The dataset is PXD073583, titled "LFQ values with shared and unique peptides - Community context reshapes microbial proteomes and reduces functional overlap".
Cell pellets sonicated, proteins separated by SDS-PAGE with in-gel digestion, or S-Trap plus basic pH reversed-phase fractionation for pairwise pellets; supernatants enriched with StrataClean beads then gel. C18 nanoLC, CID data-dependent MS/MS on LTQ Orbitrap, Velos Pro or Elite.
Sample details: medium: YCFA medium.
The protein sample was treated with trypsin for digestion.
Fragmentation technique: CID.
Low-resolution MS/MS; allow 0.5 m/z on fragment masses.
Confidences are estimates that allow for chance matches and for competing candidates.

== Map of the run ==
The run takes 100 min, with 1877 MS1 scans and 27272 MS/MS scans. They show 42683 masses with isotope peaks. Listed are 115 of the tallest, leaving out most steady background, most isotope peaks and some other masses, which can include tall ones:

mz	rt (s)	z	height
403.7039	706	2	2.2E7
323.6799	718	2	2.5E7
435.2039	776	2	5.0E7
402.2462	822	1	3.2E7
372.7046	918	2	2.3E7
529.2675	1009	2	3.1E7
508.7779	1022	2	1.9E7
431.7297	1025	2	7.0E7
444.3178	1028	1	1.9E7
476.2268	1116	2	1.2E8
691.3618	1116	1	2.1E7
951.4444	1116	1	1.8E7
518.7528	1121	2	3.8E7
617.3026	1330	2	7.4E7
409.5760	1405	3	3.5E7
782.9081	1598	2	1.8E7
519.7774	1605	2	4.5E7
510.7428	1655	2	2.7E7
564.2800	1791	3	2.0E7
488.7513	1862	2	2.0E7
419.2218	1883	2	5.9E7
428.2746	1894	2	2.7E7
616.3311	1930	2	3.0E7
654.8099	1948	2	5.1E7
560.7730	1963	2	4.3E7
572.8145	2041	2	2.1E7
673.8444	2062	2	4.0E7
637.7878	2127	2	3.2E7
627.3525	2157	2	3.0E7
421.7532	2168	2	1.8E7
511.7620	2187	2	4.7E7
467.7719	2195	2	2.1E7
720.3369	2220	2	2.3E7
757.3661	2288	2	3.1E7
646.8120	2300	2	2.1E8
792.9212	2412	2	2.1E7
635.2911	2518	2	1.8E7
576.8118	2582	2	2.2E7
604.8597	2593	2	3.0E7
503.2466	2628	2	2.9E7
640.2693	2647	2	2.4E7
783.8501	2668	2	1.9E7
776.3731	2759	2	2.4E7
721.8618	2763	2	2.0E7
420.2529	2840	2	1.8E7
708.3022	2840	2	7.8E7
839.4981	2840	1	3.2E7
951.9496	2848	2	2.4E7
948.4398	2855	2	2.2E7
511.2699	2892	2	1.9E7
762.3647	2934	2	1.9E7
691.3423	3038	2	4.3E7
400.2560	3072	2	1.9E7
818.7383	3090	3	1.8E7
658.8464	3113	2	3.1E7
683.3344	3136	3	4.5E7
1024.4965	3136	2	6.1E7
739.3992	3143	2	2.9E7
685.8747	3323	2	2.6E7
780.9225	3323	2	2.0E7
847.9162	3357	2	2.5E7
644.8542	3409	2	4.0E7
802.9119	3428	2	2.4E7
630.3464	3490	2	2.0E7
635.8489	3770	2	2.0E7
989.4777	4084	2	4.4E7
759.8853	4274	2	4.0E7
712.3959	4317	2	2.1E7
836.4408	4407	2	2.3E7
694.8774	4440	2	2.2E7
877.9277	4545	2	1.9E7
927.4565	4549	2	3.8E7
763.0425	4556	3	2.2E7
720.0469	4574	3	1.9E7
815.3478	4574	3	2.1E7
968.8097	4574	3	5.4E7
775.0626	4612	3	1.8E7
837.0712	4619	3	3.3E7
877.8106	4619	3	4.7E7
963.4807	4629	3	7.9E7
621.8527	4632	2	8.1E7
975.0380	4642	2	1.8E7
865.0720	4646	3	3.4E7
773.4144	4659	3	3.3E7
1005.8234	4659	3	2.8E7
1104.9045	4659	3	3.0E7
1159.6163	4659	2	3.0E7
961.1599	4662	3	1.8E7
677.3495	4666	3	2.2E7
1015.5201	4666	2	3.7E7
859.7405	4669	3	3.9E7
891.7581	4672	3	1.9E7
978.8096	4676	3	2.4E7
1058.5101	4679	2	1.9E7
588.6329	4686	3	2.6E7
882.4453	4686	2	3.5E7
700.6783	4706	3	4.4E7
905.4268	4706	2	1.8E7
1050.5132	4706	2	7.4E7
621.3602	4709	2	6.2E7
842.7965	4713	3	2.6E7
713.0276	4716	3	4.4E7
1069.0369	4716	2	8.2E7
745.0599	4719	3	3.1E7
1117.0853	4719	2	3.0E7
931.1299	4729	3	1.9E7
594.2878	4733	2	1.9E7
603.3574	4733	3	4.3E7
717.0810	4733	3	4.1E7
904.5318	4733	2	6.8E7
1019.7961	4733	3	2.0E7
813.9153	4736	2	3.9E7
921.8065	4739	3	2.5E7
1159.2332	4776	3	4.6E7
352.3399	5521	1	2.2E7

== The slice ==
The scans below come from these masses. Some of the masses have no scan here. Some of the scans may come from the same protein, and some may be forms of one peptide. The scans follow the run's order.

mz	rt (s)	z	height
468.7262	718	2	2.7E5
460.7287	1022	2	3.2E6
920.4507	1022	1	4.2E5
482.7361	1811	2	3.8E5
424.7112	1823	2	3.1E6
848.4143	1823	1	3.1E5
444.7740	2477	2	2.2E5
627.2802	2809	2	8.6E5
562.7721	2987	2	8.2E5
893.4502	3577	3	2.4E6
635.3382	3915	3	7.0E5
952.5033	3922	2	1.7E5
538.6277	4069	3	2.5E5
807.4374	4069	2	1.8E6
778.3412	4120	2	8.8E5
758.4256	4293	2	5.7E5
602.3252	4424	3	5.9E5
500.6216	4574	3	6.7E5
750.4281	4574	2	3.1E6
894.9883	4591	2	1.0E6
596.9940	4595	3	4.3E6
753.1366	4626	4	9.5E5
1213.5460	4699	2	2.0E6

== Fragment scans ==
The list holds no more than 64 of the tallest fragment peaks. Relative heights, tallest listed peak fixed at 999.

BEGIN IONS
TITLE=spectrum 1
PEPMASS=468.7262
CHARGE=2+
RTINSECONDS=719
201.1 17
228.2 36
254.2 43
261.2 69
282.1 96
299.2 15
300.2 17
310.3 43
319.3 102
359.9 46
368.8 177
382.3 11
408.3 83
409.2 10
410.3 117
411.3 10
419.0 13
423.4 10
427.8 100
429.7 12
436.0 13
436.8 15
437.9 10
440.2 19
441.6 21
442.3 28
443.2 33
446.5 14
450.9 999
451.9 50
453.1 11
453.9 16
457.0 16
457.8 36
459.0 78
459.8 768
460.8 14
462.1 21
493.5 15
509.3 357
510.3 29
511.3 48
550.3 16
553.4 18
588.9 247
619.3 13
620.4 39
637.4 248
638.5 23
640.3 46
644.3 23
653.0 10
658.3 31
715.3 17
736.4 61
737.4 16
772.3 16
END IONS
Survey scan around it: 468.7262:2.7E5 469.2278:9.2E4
Candidate sequences:
- EAVQTM(+15.99)GGK (0.99)
Protein: Phosphoenolpyruvate-protein phosphotransferase (SAMN02745229_00590, A0A1M5TQV7, Butyrivibrio fibrisolvens)
Labelled peaks: 261.2 -> y3, 282.1 -> b3-H2O, 319.3 -> y6^2+, 368.8 -> y7^2+, 408.3 -> y4, 409.2 -> y4 13C, 410.3 -> b4-H2O, 459.8 -> precursor-H2O^2+, 509.3 -> y5, 510.3 -> y5 13C, 511.3 -> b5-H2O, 620.4 -> y6-NH3, 637.4 -> y6, 638.5 -> y6 13C, 658.3 -> b6-H2O, 736.4 -> y7, 737.4 -> y7 13C

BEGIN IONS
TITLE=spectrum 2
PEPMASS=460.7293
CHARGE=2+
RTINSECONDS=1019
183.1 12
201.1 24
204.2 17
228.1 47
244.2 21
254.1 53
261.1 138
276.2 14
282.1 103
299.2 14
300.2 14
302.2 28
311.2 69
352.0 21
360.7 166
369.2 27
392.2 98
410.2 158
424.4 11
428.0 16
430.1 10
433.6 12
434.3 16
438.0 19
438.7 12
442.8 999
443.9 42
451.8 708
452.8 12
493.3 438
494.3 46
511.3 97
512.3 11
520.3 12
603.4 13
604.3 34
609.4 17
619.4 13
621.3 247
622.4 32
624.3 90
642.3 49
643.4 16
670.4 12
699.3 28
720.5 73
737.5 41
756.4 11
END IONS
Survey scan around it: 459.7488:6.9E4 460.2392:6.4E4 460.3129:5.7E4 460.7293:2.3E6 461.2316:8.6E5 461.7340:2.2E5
Against scan 1, the neutral mass is about 15.99 Da lighter. Shared peaks include scan 1's y3. Shifted by that mass, divided by the ion's charge: that scan's y4 to 392.2, y5 to 493.3, y6 to 621.3, y6^2+ to 311.2, y7 to 720.5.
Candidate sequences:
- EAVQTMGGK (0.99)
Protein: Phosphoenolpyruvate-protein phosphotransferase (SAMN02745229_00590, A0A1M5TQV7, Butyrivibrio fibrisolvens)
Labelled peaks: 201.1 -> b2, 244.2 -> y3-NH3, 261.1 -> y3, 282.1 -> b3-H2O, 302.2 -> y6-H2O^2+, 311.2 -> y6^2+, 360.7 -> y7^2+, 392.2 -> y4, 410.2 -> b4-H2O, 451.8 -> precursor-H2O^2+, 493.3 -> y5, 494.3 -> y5 13C, 511.3 -> b5-H2O, 604.3 -> y6-NH3, 621.3 -> y6, 622.4 -> y6 13C, 642.3 -> b6-H2O, 643.4 -> b6-H2O 13C, 699.3 -> b7-H2O, 720.5 -> y7

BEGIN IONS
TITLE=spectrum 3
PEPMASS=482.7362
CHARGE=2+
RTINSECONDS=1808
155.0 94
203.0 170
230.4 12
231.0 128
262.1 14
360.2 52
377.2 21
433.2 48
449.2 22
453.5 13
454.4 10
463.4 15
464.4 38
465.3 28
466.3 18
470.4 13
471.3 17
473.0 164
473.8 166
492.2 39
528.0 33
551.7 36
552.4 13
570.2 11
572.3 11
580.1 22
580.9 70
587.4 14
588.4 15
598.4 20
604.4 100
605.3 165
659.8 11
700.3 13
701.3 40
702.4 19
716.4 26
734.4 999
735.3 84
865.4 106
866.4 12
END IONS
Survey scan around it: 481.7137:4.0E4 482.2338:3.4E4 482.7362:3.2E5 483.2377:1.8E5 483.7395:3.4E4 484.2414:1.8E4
Candidate sequences:
- VMELDTEK (0.99)
Protein: Phosphoenolpyruvate-protein phosphotransferase (SAMN02745229_00590, A0A1M5TQV7, Butyrivibrio fibrisolvens)
Labelled peaks: 203.0 -> a2, 231.0 -> b2, 377.2 -> y3, 433.2 -> y7^2+, 473.8 -> precursor-H2O^2+, 492.2 -> y4, 605.3 -> y5, 716.4 -> y6-H2O, 734.4 -> y6, 735.3 -> y6 13C, 865.4 -> y7, 866.4 -> y7 13C

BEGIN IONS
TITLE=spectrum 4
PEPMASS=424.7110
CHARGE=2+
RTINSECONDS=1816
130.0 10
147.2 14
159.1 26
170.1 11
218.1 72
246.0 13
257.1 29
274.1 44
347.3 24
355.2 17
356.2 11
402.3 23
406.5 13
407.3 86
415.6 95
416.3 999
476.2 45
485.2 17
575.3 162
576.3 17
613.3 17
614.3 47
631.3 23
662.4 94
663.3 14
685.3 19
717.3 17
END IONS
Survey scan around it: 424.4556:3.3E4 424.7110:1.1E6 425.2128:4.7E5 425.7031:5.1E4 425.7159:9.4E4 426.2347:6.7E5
Candidate sequences:
- WSVEEAK (0.99)
Protein: Phosphoenolpyruvate-protein phosphotransferase (SAMN02745229_00590, A0A1M5TQV7, Butyrivibrio fibrisolvens)
Labelled peaks: 147.2 -> y1, 218.1 -> y2, 257.1 -> b2-NH3, 274.1 -> b2, 347.3 -> y3, 415.6 -> precursor-H2O^2+, 476.2 -> y4, 575.3 -> y5, 576.3 -> y5 13C, 614.3 -> b5-NH3, 631.3 -> b5, 662.4 -> y6, 663.3 -> y6 13C

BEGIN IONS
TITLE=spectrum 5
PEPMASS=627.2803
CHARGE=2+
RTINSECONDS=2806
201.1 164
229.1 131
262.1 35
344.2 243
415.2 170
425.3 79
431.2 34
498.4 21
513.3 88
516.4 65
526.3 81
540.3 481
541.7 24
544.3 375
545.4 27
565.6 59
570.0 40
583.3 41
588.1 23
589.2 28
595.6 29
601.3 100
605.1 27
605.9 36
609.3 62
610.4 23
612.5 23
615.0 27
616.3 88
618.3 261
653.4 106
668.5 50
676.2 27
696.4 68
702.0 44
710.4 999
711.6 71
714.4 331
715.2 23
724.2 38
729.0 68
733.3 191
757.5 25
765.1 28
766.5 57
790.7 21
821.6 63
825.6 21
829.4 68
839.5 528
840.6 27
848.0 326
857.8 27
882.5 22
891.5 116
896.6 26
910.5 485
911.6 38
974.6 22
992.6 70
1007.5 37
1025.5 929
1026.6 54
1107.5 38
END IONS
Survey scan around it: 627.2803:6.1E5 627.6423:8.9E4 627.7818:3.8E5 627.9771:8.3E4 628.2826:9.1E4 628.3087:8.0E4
Candidate sequences:
- DLDAEGIDYDK (0.99)
Protein: Phosphoenolpyruvate-protein phosphotransferase (SAMN02745229_00590, A0A1M5TQV7, Butyrivibrio fibrisolvens)
Labelled peaks: 201.1 -> a2, 229.1 -> b2, 262.1 -> y2, 344.2 -> b3, 415.2 -> b4, 425.3 -> y3, 513.3 -> y9^2+, 526.3 -> b5-H2O, 540.3 -> y4, 544.3 -> b5, 545.4 -> b5 13C, 583.3 -> b6-H2O, 601.3 -> b6, 618.3 -> precursor-H2O^2+, 653.4 -> y5, 696.4 -> b7-H2O, 710.4 -> y6, 711.6 -> y6 13C, 714.4 -> b7, 715.2 -> b7 13C, 829.4 -> b8, 839.5 -> y7, 840.6 -> y7 13C, 910.5 -> y8, 911.6 -> y8 13C, 974.6 -> b9-H2O, 992.6 -> b9, 1007.5 -> y9-H2O, 1025.5 -> y9, 1026.6 -> y9 13C, 1107.5 -> b10

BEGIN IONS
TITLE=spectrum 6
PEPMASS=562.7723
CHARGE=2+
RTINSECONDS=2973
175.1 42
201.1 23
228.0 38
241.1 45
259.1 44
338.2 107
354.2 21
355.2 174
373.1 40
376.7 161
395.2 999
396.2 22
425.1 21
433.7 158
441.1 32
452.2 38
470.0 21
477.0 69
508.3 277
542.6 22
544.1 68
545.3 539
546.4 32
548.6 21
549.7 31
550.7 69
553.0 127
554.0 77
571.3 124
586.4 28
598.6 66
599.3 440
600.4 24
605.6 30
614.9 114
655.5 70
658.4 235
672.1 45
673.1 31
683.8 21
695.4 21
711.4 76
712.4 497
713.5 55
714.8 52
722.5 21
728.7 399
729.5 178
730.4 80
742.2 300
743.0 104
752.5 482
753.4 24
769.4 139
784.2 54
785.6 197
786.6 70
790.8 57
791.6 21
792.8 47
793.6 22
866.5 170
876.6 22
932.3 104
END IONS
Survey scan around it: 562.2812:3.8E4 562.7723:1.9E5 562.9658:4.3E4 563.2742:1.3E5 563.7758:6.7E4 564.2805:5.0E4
Candidate sequences:
- EENPFLGYR (0.99)
Protein: Phosphoenolpyruvate-protein phosphotransferase (SAMN02745229_00590, A0A1M5TQV7, Butyrivibrio fibrisolvens)
Labelled peaks: 175.1 -> y1, 241.1 -> b2-H2O, 259.1 -> b2, 338.2 -> y2, 355.2 -> b3-H2O, 373.1 -> b3, 376.7 -> y6^2+, 395.2 -> y3, 396.2 -> y3 13C, 433.7 -> y7^2+, 452.2 -> b4-H2O, 508.3 -> y4, 599.3 -> b5-H2O, 655.5 -> y5, 712.4 -> b6-H2O, 752.5 -> y6, 753.4 -> y6 13C, 769.4 -> b7-H2O, 866.5 -> y7

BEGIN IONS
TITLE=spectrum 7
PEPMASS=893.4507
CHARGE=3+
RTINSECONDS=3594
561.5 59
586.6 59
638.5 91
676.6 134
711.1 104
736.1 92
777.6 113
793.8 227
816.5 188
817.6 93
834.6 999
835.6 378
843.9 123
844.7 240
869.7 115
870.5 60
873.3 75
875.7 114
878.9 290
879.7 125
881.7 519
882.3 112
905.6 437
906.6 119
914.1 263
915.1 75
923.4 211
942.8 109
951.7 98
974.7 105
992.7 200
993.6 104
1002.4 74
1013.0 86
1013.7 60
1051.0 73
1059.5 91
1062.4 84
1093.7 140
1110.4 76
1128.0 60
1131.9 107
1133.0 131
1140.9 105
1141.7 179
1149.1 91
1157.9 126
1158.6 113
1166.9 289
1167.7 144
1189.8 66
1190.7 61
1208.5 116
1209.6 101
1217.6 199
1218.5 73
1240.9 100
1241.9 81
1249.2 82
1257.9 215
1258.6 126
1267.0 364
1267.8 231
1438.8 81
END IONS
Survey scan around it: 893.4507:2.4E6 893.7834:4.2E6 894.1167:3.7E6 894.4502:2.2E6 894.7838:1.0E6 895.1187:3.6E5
Candidate sequences: no reliable match

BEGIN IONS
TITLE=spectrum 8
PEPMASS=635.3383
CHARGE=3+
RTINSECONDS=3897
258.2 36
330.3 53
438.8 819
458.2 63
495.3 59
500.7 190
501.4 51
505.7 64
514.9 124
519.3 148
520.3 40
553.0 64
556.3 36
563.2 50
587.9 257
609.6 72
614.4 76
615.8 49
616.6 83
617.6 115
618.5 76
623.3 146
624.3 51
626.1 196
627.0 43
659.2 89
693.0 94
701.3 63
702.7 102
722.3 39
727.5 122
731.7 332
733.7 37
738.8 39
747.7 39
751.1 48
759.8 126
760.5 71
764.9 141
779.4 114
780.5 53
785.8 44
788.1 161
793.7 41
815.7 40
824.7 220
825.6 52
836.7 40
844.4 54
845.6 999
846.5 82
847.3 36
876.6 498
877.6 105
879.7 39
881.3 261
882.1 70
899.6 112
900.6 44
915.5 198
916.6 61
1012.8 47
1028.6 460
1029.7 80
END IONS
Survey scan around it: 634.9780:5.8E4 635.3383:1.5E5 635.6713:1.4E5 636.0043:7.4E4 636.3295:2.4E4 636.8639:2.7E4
Candidate sequences:
- TLDIGGDKDIPYLNLEK (0.99)
Protein: Phosphoenolpyruvate-protein phosphotransferase (SAMN02745229_00590, A0A1M5TQV7, Butyrivibrio fibrisolvens)
Labelled peaks: 258.2 -> y2-H2O, 330.3 -> b3, 438.8 -> y7^2+, 495.3 -> y8^2+, 514.9 -> b10^2+, 553.0 -> y9^2+, 616.6 -> y5, 731.7 -> y13^2+, 788.1 -> y14^2+, 845.6 -> y15^2+, 876.6 -> y7, 877.6 -> y7 13C, 879.7 -> b16^2+, 915.5 -> b9, 916.6 -> b9 13C, 1028.6 -> b10, 1029.7 -> b10 13C

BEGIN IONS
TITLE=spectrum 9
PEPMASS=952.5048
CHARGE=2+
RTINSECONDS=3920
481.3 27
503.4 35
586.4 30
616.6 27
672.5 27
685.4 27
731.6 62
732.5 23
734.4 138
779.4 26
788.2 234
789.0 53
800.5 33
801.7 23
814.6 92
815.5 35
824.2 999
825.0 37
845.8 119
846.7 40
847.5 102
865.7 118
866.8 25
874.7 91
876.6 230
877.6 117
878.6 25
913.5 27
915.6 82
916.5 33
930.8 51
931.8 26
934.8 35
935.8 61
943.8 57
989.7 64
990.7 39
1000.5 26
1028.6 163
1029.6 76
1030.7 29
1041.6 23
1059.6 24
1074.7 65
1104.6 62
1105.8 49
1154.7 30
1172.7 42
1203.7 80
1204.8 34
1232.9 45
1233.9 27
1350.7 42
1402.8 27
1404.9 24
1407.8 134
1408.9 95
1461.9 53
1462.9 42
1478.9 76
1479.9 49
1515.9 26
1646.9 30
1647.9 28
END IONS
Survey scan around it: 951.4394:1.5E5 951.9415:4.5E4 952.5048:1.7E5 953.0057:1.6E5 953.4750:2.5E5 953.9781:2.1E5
Same neutral mass as scan 8, in a different charge state and at about the same time. The peaks in common include scan 8's b9, b10, y5, y7, y13^2+, y14^2+ and y15^2+.
Candidate sequences:
- TLDIGGDKDIPYLNLEK (0.99)
Protein: Phosphoenolpyruvate-protein phosphotransferase (SAMN02745229_00590, A0A1M5TQV7, Butyrivibrio fibrisolvens)
Labelled peaks: 503.4 -> y4, 616.6 -> y5, 672.5 -> b7, 731.6 -> y13^2+, 779.4 -> y6, 788.2 -> y14^2+, 800.5 -> b8, 845.8 -> y15^2+, 876.6 -> y7, 877.6 -> y7 13C, 915.6 -> b9, 916.5 -> b9 13C, 989.7 -> y8, 990.7 -> y8 13C, 1028.6 -> b10, 1029.6 -> b10 13C, 1104.6 -> y9, 1105.8 -> y9 13C, 1232.9 -> y10, 1233.9 -> y10 13C, 1404.9 -> y12, 1461.9 -> y13, 1462.9 -> y13 13C, 1515.9 -> b14

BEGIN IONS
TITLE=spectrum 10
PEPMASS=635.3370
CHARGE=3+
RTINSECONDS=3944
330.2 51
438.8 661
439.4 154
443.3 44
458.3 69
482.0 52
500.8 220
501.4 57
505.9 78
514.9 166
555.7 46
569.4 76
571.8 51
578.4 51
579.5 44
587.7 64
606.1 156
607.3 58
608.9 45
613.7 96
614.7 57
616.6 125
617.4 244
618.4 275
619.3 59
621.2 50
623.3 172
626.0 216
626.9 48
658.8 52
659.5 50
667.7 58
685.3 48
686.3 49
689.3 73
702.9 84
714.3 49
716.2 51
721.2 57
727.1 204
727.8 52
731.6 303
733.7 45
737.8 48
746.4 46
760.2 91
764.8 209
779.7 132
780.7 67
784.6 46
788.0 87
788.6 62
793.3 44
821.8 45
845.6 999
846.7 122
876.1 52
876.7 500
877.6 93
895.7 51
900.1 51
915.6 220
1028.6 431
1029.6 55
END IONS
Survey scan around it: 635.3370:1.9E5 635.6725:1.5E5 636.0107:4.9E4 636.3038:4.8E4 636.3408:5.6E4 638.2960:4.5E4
Same precursor as scan 8. Shared peaks include that scan's b10, b10^2+, y5, y7, y7^2+, y13^2+, y14^2+ and y15^2+.
Candidate sequences:
- TLDIGGDKDIPYLNLEK (0.99)
Protein: Phosphoenolpyruvate-protein phosphotransferase (SAMN02745229_00590, A0A1M5TQV7, Butyrivibrio fibrisolvens)
Labelled peaks: 438.8 -> y7^2+, 514.9 -> b10^2+, 616.6 -> y5, 702.9 -> y12^2+, 731.6 -> y13^2+, 779.7 -> y6, 780.7 -> y6 13C, 788.0 -> y14^2+, 845.6 -> y15^2+, 876.7 -> y7, 877.6 -> y7 13C, 915.6 -> b9, 1028.6 -> b10, 1029.6 -> b10 13C

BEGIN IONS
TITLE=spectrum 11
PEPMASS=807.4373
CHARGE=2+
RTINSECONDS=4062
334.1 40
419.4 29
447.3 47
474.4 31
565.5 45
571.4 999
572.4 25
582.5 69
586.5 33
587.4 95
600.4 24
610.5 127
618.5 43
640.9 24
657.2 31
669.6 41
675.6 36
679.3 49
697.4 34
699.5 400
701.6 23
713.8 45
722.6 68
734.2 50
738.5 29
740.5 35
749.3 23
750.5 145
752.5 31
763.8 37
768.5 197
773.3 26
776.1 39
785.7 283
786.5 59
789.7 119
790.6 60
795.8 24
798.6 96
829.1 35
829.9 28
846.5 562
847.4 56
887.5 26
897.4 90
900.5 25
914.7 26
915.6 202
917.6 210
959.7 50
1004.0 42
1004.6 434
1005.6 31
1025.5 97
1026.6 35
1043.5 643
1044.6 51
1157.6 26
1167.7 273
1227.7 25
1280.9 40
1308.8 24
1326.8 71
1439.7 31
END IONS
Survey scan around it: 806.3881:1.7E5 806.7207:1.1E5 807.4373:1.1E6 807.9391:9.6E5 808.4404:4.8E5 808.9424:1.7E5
Candidate sequences:
- VAYLYSAFQPSVLR (0.99)
Protein: Phosphoenolpyruvate-protein phosphotransferase (SAMN02745229_00590, A0A1M5TQV7, Butyrivibrio fibrisolvens)
Labelled peaks: 334.1 -> b3, 419.4 -> a4, 447.3 -> b4, 474.4 -> y4, 571.4 -> y5, 572.4 -> y5 13C, 582.5 -> a5, 610.5 -> b5, 640.9 -> y11^2+, 697.4 -> b6, 699.5 -> y6, 722.6 -> y12^2+, 740.5 -> a7, 750.5 -> b7-H2O, 768.5 -> b7, 798.6 -> precursor-H2O^2+, 846.5 -> y7, 847.4 -> y7 13C, 887.5 -> a8, 900.5 -> y8-NH3, 915.6 -> b8, 917.6 -> y8, 1004.6 -> y9, 1005.6 -> y9 13C, 1025.5 -> b9-H2O, 1043.5 -> b9, 1044.6 -> b9 13C, 1167.7 -> y10, 1227.7 -> b11, 1280.9 -> y11, 1308.8 -> b12-H2O, 1326.8 -> b12, 1439.7 -> b13

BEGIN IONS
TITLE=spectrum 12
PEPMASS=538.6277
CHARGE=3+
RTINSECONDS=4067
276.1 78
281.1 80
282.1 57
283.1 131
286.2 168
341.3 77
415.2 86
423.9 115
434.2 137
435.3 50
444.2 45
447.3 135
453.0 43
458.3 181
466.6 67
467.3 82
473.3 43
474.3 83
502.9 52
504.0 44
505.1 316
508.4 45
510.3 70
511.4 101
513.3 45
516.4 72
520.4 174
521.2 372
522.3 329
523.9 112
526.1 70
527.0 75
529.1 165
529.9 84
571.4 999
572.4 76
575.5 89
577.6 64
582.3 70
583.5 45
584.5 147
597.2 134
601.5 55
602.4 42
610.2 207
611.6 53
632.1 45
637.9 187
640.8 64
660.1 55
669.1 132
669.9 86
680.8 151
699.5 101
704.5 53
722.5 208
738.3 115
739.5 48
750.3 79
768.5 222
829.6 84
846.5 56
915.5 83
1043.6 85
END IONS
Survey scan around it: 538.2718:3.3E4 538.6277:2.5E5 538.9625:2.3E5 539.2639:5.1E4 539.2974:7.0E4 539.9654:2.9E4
The same neutral mass as scan 11, in a different charge state and at about the same time. Shared peaks include that scan's b7, b8, b9, y4, y5, y6, y7 and y12^2+.
Candidate sequences:
- VAYLYSAFQPSVLR (0.99)
Protein: Phosphoenolpyruvate-protein phosphotransferase (SAMN02745229_00590, A0A1M5TQV7, Butyrivibrio fibrisolvens)
Labelled peaks: 286.2 -> y5^2+, 423.9 -> y7^2+, 447.3 -> b4, 458.3 -> b8^2+, 474.3 -> y4, 502.9 -> y9^2+, 513.3 -> b9-H2O^2+, 571.4 -> y5, 572.4 -> y5 13C, 575.5 -> y10-H2O^2+, 584.5 -> y10^2+, 610.2 -> b5, 699.5 -> y6, 722.5 -> y12^2+, 768.5 -> b7, 846.5 -> y7, 915.5 -> b8, 1043.6 -> b9

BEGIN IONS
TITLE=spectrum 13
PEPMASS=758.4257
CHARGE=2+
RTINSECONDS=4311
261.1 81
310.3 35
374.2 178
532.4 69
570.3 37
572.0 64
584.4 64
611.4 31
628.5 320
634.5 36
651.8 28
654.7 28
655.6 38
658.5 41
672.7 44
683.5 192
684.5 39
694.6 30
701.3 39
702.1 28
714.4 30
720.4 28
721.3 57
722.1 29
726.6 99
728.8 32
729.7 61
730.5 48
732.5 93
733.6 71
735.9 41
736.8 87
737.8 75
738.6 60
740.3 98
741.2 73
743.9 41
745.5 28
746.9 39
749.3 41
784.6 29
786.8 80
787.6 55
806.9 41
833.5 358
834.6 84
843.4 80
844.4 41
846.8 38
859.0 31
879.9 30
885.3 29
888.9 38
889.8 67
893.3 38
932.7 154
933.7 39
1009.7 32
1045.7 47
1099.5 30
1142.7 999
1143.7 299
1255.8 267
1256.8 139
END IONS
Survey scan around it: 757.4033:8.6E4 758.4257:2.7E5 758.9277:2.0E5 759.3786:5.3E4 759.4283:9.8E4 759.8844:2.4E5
Candidate sequences:
- IM(+15.99)LPLVTTVDEIR (0.99)
Protein: Phosphoenolpyruvate-protein phosphotransferase (SAMN02745229_00590, A0A1M5TQV7, Butyrivibrio fibrisolvens)
Labelled peaks: 261.1 -> b2, 374.2 -> b3, 532.4 -> y4, 572.0 -> y10^2+, 584.4 -> b5, 628.5 -> y11^2+, 683.5 -> b6, 684.5 -> b6 13C, 714.4 -> y6-H2O, 732.5 -> y6, 784.6 -> b7, 833.5 -> y7, 834.6 -> y7 13C, 932.7 -> y8, 933.7 -> y8 13C, 1045.7 -> y9, 1142.7 -> y10, 1143.7 -> y10 13C, 1255.8 -> y11, 1256.8 -> y11 13C

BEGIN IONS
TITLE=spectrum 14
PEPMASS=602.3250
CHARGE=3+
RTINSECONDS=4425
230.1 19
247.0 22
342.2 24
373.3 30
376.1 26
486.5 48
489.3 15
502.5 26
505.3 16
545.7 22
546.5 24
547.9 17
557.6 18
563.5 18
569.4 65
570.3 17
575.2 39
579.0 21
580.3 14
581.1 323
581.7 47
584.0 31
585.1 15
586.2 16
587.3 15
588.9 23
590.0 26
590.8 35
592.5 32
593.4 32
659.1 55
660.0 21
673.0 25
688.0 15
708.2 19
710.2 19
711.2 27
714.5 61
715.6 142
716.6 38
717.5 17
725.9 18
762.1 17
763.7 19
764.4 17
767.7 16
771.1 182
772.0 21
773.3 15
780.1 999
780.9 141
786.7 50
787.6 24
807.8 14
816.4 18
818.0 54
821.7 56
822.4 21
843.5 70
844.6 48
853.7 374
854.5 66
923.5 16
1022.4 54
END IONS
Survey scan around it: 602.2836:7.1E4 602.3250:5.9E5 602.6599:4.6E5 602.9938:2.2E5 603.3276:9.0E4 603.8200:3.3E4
Candidate sequences:
- VM(+15.99)ELDTEKEIVELLK (0.99)
Protein: Phosphoenolpyruvate-protein phosphotransferase (SAMN02745229_00590, A0A1M5TQV7, Butyrivibrio fibrisolvens)
Labelled peaks: 247.0 -> b2, 373.3 -> y3, 376.1 -> b3, 486.5 -> y8^2+, 502.5 -> y4, 546.5 -> b9^2+, 659.1 -> y11^2+, 714.5 -> y6, 715.6 -> y12^2+, 771.1 -> y13-H2O^2+, 780.1 -> y13^2+, 843.5 -> y7, 844.6 -> y7 13C, 853.7 -> y14^2+

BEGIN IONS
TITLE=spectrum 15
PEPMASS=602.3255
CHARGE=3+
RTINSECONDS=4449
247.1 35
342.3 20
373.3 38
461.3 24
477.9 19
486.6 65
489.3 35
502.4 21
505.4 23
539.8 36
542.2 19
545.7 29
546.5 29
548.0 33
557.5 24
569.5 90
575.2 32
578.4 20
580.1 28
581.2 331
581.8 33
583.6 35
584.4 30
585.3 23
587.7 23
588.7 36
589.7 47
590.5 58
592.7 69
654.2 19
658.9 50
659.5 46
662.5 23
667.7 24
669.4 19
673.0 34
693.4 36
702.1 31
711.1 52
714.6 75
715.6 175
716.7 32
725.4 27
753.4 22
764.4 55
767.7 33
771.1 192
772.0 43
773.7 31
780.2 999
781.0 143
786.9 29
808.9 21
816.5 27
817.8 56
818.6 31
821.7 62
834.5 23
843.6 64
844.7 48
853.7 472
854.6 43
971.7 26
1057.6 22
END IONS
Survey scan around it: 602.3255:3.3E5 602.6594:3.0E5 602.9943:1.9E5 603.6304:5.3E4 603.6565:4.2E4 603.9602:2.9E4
The same precursor as scan 14 and at about the same time. Recurring here: scan 14's y4, y6, y7, y8^2+, y11^2+, y12^2+, y13^2+ and y14^2+.
Candidate sequences:
- VM(+15.99)ELDTEKEIVELLK (0.99)
Protein: Phosphoenolpyruvate-protein phosphotransferase (SAMN02745229_00590, A0A1M5TQV7, Butyrivibrio fibrisolvens)
Labelled peaks: 247.1 -> b2, 373.3 -> y3, 486.6 -> y8^2+, 489.3 -> b4, 502.4 -> y4, 569.5 -> y14^3+, 658.9 -> y11^2+, 714.6 -> y6, 715.6 -> y12^2+, 771.1 -> y13-H2O^2+, 780.2 -> y13^2+, 834.5 -> b7, 843.6 -> y7, 853.7 -> y14^2+, 971.7 -> y8

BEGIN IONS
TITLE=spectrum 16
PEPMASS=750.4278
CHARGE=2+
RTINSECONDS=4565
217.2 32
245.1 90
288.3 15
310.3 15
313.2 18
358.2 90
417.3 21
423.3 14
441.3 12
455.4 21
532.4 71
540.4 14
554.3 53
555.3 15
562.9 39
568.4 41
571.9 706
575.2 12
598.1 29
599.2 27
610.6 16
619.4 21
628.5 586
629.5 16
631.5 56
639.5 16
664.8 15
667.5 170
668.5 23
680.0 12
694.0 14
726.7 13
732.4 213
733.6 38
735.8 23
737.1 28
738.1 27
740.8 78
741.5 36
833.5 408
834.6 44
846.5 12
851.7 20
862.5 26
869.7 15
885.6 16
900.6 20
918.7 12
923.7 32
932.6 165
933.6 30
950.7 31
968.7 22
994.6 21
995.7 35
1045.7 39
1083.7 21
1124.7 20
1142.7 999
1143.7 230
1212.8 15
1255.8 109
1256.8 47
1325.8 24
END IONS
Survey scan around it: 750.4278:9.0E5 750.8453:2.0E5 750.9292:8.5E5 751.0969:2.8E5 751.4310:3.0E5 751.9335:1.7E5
Against scan 13, the neutral mass is about 16.00 Da lighter. The peaks in common include scan 13's y6, y7, y8, y9, y10, y10^2+, y11 and y11^2+. Moved by the same mass: that scan's b2 to 245.1, b3 to 358.2, b5 to 568.4, b6 to 667.5.
Candidate sequences:
- IMLPLVTTVDEIR (0.99)
Protein: Phosphoenolpyruvate-protein phosphotransferase (SAMN02745229_00590, A0A1M5TQV7, Butyrivibrio fibrisolvens)
Labelled peaks: 217.2 -> a2, 245.1 -> b2, 358.2 -> b3, 417.3 -> y3, 455.4 -> b4, 532.4 -> y4, 562.9 -> y10-H2O^2+, 568.4 -> b5, 571.9 -> y10^2+, 619.4 -> y11-H2O^2+, 628.5 -> y11^2+, 631.5 -> y5, 667.5 -> b6, 668.5 -> b6 13C, 732.4 -> y6, 733.6 -> y6 13C, 741.5 -> precursor-H2O^2+, 833.5 -> y7, 834.6 -> y7 13C, 851.7 -> b8-H2O, 932.6 -> y8, 933.6 -> y8 13C, 950.7 -> b9-H2O, 968.7 -> b9, 1045.7 -> y9, 1083.7 -> b10, 1124.7 -> y10-H2O, 1142.7 -> y10, 1143.7 -> y10 13C, 1255.8 -> y11, 1256.8 -> y11 13C, 1325.8 -> b12

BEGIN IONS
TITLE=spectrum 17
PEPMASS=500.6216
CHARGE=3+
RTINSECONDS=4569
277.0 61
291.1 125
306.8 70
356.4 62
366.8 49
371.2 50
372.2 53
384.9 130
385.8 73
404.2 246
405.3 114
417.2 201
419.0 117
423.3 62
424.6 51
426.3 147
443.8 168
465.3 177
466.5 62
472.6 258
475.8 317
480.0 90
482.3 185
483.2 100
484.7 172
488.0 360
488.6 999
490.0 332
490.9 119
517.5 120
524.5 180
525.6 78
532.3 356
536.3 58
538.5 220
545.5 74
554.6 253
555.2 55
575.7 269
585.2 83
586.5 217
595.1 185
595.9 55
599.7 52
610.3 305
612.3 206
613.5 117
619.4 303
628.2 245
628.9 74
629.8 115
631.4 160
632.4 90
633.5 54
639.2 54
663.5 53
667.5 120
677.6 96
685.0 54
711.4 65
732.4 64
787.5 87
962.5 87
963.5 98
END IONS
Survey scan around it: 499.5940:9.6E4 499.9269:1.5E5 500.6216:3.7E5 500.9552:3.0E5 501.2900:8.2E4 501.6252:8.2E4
Same neutral mass as scan 16, in a different charge state and at about the same time. Recurring here: scan 16's b6, y4, y5 and y6.
Candidate sequences:
- IMLPLVTTVDEIR (0.90)
Protein: Phosphoenolpyruvate-protein phosphotransferase (SAMN02745229_00590, A0A1M5TQV7, Butyrivibrio fibrisolvens)
Labelled peaks: 366.8 -> y6^2+, 384.9 -> b7^2+, 417.2 -> y3 or y7^2+, 475.8 -> b9-H2O^2+, 484.7 -> b9^2+, 532.3 -> y4, 619.4 -> y11-H2O^2+, 631.4 -> y5, 663.5 -> b12^2+, 667.5 -> b6, 732.4 -> y6

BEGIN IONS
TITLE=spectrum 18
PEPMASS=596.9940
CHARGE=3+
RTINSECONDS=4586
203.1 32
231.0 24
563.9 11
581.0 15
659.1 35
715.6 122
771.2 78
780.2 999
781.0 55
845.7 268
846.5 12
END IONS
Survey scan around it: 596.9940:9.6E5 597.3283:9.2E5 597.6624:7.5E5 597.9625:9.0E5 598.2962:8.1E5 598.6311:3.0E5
Against scan 14, this peptide measures about 15.99 Da lighter. The peaks in common include scan 14's y11^2+, y12^2+ and y13^2+. Moved by the same mass, divided by the ion's charge: scan 14's b2 to 231.0, y14^2+ to 845.7.
Candidate sequences:
- VMELDTEKEIVELLK (0.90)
Protein: Phosphoenolpyruvate-protein phosphotransferase (SAMN02745229_00590, A0A1M5TQV7, Butyrivibrio fibrisolvens)
Labelled peaks: 203.1 -> a2, 231.0 -> b2, 659.1 -> y11^2+, 715.6 -> y12^2+, 771.2 -> y13-H2O^2+, 780.2 -> y13^2+, 845.7 -> y14^2+

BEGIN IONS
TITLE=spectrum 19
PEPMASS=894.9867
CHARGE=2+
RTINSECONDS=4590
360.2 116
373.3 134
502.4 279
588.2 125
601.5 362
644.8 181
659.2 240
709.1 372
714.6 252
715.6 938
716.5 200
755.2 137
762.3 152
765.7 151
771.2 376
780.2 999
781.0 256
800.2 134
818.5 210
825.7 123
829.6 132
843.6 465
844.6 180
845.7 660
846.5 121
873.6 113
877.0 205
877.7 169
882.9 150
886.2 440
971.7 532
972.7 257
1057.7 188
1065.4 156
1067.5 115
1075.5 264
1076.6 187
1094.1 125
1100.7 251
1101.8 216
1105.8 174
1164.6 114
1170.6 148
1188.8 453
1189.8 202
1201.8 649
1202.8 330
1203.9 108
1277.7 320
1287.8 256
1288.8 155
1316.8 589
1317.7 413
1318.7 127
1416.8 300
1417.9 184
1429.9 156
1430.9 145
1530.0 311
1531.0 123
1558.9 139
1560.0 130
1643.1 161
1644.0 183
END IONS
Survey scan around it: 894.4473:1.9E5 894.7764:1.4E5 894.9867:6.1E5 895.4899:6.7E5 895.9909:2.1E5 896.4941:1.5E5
The same neutral mass as scan 18, in a different charge state and at about the same time. Recurring here: scan 18's y11^2+, y12^2+, y13^2+ and y14^2+.
Candidate sequences:
- VMELDTEKEIVELLK (0.99)
Protein: Phosphoenolpyruvate-protein phosphotransferase (SAMN02745229_00590, A0A1M5TQV7, Butyrivibrio fibrisolvens)
Labelled peaks: 360.2 -> b3, 373.3 -> y3, 502.4 -> y4, 588.2 -> b5, 601.5 -> y5, 659.2 -> y11^2+, 709.1 -> b12^2+, 714.6 -> y6, 715.6 -> y12^2+, 771.2 -> y13-H2O^2+, 780.2 -> y13^2+, 818.5 -> b7, 843.6 -> y7, 844.6 -> y7 13C, 845.7 -> y14^2+, 886.2 -> precursor-H2O^2+, 971.7 -> y8, 972.7 -> y8 13C, 1075.5 -> b9, 1076.6 -> b9 13C, 1100.7 -> y9, 1101.8 -> y9 13C, 1170.6 -> b10-H2O, 1188.8 -> b10, 1189.8 -> b10 13C, 1201.8 -> y10, 1202.8 -> y10 13C, 1287.8 -> b11, 1288.8 -> b11 13C, 1316.8 -> y11, 1317.7 -> y11 13C, 1416.8 -> b12, 1417.9 -> b12 13C, 1429.9 -> y12, 1430.9 -> y12 13C, 1530.0 -> b13, 1531.0 -> b13 13C, 1558.9 -> y13, 1560.0 -> y13 13C

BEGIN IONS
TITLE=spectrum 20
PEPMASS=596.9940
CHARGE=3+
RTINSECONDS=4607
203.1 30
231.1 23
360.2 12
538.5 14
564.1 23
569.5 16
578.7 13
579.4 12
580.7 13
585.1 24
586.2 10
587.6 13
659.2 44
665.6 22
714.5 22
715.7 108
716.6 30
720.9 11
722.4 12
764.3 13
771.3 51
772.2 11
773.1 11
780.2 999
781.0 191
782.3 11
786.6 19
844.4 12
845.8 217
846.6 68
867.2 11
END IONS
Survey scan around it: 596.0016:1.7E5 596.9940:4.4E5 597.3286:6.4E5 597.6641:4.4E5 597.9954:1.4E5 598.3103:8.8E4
Same precursor as scan 18 and at about the same time. The peaks in common include scan 18's b2, y11^2+, y12^2+, y13^2+ and y14^2+.
Candidate sequences:
- VMELDTEKEIVELLK (0.90)
Protein: Phosphoenolpyruvate-protein phosphotransferase (SAMN02745229_00590, A0A1M5TQV7, Butyrivibrio fibrisolvens)
Labelled peaks: 203.1 -> a2, 231.1 -> b2, 564.1 -> y14^3+, 659.2 -> y11^2+, 714.5 -> y6, 715.7 -> y12^2+, 780.2 -> y13^2+, 845.8 -> y14^2+

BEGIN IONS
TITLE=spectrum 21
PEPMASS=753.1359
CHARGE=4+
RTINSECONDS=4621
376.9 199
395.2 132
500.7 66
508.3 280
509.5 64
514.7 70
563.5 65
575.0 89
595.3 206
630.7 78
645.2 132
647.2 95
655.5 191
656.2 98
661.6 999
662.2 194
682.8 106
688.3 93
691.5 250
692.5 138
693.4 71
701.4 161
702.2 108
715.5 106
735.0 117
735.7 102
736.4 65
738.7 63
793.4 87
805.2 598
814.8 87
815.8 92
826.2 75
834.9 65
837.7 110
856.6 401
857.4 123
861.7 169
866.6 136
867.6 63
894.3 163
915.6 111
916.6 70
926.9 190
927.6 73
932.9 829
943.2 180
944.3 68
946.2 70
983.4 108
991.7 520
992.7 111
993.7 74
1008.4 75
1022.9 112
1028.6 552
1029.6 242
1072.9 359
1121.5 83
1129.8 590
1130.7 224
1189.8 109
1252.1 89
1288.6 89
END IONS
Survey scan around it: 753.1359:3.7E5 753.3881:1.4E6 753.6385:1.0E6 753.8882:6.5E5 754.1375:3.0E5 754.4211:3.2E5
Relative to scan 8, the neutral mass is about 1105.52 Da heavier. The peaks in common include that scan's b9 and b10. Shifted by that mass, divided by the ion's charge: that scan's y7^2+ to 991.7 (y16^2+ here).
Candidate sequences:
- TLDIGGDKDIPYLNLEKEENPFLGYR (0.99)
Protein: Phosphoenolpyruvate-protein phosphotransferase (SAMN02745229_00590, A0A1M5TQV7, Butyrivibrio fibrisolvens)
Labelled peaks: 376.9 -> y6^2+, 395.2 -> y3, 508.3 -> y4, 509.5 -> y4 13C, 563.5 -> b11^2+, 575.0 -> y14^3+, 645.2 -> b12^2+, 655.5 -> y5, 661.6 -> y16^3+, 691.5 -> y11^2+, 701.4 -> b13^2+, 805.2 -> y13^2+, 837.7 -> y21^3+, 856.6 -> y22^3+, 861.7 -> y14^2+, 894.3 -> y23^3+, 915.6 -> b9, 916.6 -> b9 13C, 932.9 -> y24^3+, 943.2 -> y15^2+, 991.7 -> y16^2+, 1008.4 -> b18^2+, 1028.6 -> b10, 1029.6 -> b10 13C, 1072.9 -> b19^2+, 1129.8 -> b20^2+, 1288.6 -> b12

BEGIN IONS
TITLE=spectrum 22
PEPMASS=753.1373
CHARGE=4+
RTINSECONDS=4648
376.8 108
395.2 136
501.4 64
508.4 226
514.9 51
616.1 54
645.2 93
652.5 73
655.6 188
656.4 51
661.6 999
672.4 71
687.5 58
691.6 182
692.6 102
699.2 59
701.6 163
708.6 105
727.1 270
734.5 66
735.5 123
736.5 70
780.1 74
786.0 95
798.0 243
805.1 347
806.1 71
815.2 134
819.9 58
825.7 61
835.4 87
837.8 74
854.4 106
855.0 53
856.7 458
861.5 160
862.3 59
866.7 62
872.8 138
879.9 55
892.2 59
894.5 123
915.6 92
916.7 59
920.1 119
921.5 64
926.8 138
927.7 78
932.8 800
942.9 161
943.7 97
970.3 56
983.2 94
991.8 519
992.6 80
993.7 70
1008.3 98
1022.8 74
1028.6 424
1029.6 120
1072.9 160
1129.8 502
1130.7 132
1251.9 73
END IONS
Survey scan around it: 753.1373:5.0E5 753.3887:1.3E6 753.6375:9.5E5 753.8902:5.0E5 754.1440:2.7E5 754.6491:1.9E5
The same precursor as scan 21 and at about the same time. Recurring here: scan 21's y13^2+, y14^2+, y15^2+, y16^2+, y16^3+, y22^3+, y23^3+ and y24^3+.
Candidate sequences:
- TLDIGGDKDIPYLNLEKEENPFLGYR (0.99)
Protein: Phosphoenolpyruvate-protein phosphotransferase (SAMN02745229_00590, A0A1M5TQV7, Butyrivibrio fibrisolvens)
Labelled peaks: 376.8 -> y6^2+, 395.2 -> y3, 508.4 -> y4, 514.9 -> b10^2+, 645.2 -> b12^2+, 655.6 -> y5 or y16-H2O^3+, 661.6 -> y16^3+, 672.4 -> b7, 691.6 -> y11^2+, 699.2 -> y17^3+, 701.6 -> b13^2+, 734.5 -> y6-H2O, 735.5 -> y6-NH3, 736.5 -> y6-NH3 13C, 786.0 -> b21^3+, 805.1 -> y13^2+, 815.2 -> b15^2+, 856.7 -> y22^3+, 861.5 -> y14^2+, 866.7 -> y7, 872.8 -> b23^3+, 894.5 -> y23^3+, 915.6 -> b9, 916.7 -> b9 13C, 932.8 -> y24^3+, 942.9 -> y15^2+, 991.8 -> y16^2+, 1008.3 -> b18^2+, 1028.6 -> b10, 1029.6 -> b10 13C, 1072.9 -> b19^2+, 1129.8 -> b20^2+, 1251.9 -> b22^2+

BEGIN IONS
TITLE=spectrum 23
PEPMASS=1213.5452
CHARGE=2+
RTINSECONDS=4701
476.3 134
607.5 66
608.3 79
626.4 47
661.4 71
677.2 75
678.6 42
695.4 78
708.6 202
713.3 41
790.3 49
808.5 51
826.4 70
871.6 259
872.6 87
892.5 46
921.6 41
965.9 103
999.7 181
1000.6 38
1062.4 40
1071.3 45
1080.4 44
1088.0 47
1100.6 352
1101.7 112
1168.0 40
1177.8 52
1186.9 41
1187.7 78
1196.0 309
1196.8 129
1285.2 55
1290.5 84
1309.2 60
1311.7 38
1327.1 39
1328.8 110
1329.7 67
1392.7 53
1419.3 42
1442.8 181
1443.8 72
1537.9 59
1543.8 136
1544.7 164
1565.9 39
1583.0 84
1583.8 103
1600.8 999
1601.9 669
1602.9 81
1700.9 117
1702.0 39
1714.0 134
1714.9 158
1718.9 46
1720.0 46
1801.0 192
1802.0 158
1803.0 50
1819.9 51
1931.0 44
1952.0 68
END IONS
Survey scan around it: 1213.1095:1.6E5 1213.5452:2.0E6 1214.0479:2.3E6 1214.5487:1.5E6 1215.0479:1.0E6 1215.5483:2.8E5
Candidate sequences:
- ESDFFSIGTNDLTQYTMSVDR (0.99)
Protein: Phosphoenolpyruvate-protein phosphotransferase (SAMN02745229_00590, A0A1M5TQV7, Butyrivibrio fibrisolvens)
Labelled peaks: 476.3 -> y4, 607.5 -> y5, 608.3 -> b5-H2O, 626.4 -> b5, 695.4 -> b6-H2O, 708.6 -> y6, 713.3 -> b6, 808.5 -> b7-H2O, 826.4 -> b7, 871.6 -> y7, 872.6 -> y7 13C, 999.7 -> y8, 1000.6 -> y8 13C, 1100.6 -> y9, 1101.7 -> y9 13C, 1311.7 -> y11-NH3, 1328.8 -> y11, 1329.7 -> y11 13C, 1442.8 -> y12, 1443.8 -> y12 13C, 1537.9 -> b14-H2O, 1543.8 -> y13, 1583.8 -> y14-NH3, 1600.8 -> y14, 1601.9 -> y14 13C, 1700.9 -> b15-H2O, 1714.0 -> y15, 1714.9 -> y15 13C, 1718.9 -> b15, 1720.0 -> b15 13C, 1801.0 -> y16, 1802.0 -> y16 13C, 1819.9 -> b16, 1931.0 -> y17-NH3

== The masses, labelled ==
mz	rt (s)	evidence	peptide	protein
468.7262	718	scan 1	EAVQTM(+15.99)GGK	Phosphoenolpyruvate-protein phosphotransferase (A0A1M5TQV7)
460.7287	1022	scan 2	EAVQTMGGK	Phosphoenolpyruvate-protein phosphotransferase (A0A1M5TQV7)
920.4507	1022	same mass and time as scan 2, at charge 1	EAVQTMGGK	Phosphoenolpyruvate-protein phosphotransferase (A0A1M5TQV7)
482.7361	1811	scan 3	VMELDTEK	Phosphoenolpyruvate-protein phosphotransferase (A0A1M5TQV7)
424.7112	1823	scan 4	WSVEEAK	Phosphoenolpyruvate-protein phosphotransferase (A0A1M5TQV7)
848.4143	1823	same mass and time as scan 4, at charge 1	WSVEEAK	Phosphoenolpyruvate-protein phosphotransferase (A0A1M5TQV7)
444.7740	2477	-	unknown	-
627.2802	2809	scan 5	DLDAEGIDYDK	Phosphoenolpyruvate-protein phosphotransferase (A0A1M5TQV7)
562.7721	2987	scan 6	EENPFLGYR	Phosphoenolpyruvate-protein phosphotransferase (A0A1M5TQV7)
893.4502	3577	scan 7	unknown	-
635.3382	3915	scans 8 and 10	TLDIGGDKDIPYLNLEK	Phosphoenolpyruvate-protein phosphotransferase (A0A1M5TQV7)
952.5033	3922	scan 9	TLDIGGDKDIPYLNLEK	Phosphoenolpyruvate-protein phosphotransferase (A0A1M5TQV7)
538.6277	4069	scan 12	VAYLYSAFQPSVLR	Phosphoenolpyruvate-protein phosphotransferase (A0A1M5TQV7)
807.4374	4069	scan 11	VAYLYSAFQPSVLR	Phosphoenolpyruvate-protein phosphotransferase (A0A1M5TQV7)
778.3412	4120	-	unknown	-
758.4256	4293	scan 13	IM(+15.99)LPLVTTVDEIR	Phosphoenolpyruvate-protein phosphotransferase (A0A1M5TQV7)
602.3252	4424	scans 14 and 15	VM(+15.99)ELDTEKEIVELLK	Phosphoenolpyruvate-protein phosphotransferase (A0A1M5TQV7)
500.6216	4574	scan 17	IMLPLVTTVDEIR	Phosphoenolpyruvate-protein phosphotransferase (A0A1M5TQV7)
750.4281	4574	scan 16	IMLPLVTTVDEIR	Phosphoenolpyruvate-protein phosphotransferase (A0A1M5TQV7)
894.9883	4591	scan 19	VMELDTEKEIVELLK	Phosphoenolpyruvate-protein phosphotransferase (A0A1M5TQV7)
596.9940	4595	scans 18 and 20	VMELDTEKEIVELLK	Phosphoenolpyruvate-protein phosphotransferase (A0A1M5TQV7)
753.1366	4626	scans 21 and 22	TLDIGGDKDIPYLNLEKEENPFLGYR	Phosphoenolpyruvate-protein phosphotransferase (A0A1M5TQV7)
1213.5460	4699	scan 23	ESDFFSIGTNDLTQYTMSVDR	Phosphoenolpyruvate-protein phosphotransferase (A0A1M5TQV7)

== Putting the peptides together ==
- Scans 1, 2, 3, 4, 5, 6, 8, 9, 10, 11, 12, 13, 14, 15, 16, 17, 18, 19, 20, 21, 22 and 23: 11 peptides of Phosphoenolpyruvate-protein phosphotransferase (SAMN02745229_00590, A0A1M5TQV7, Butyrivibrio fibrisolvens). These scans cover residues 316-324, 330-355, 385-397, 409-419, 442-462, 467-480, 537-543 and 549-563 of its 568 residues.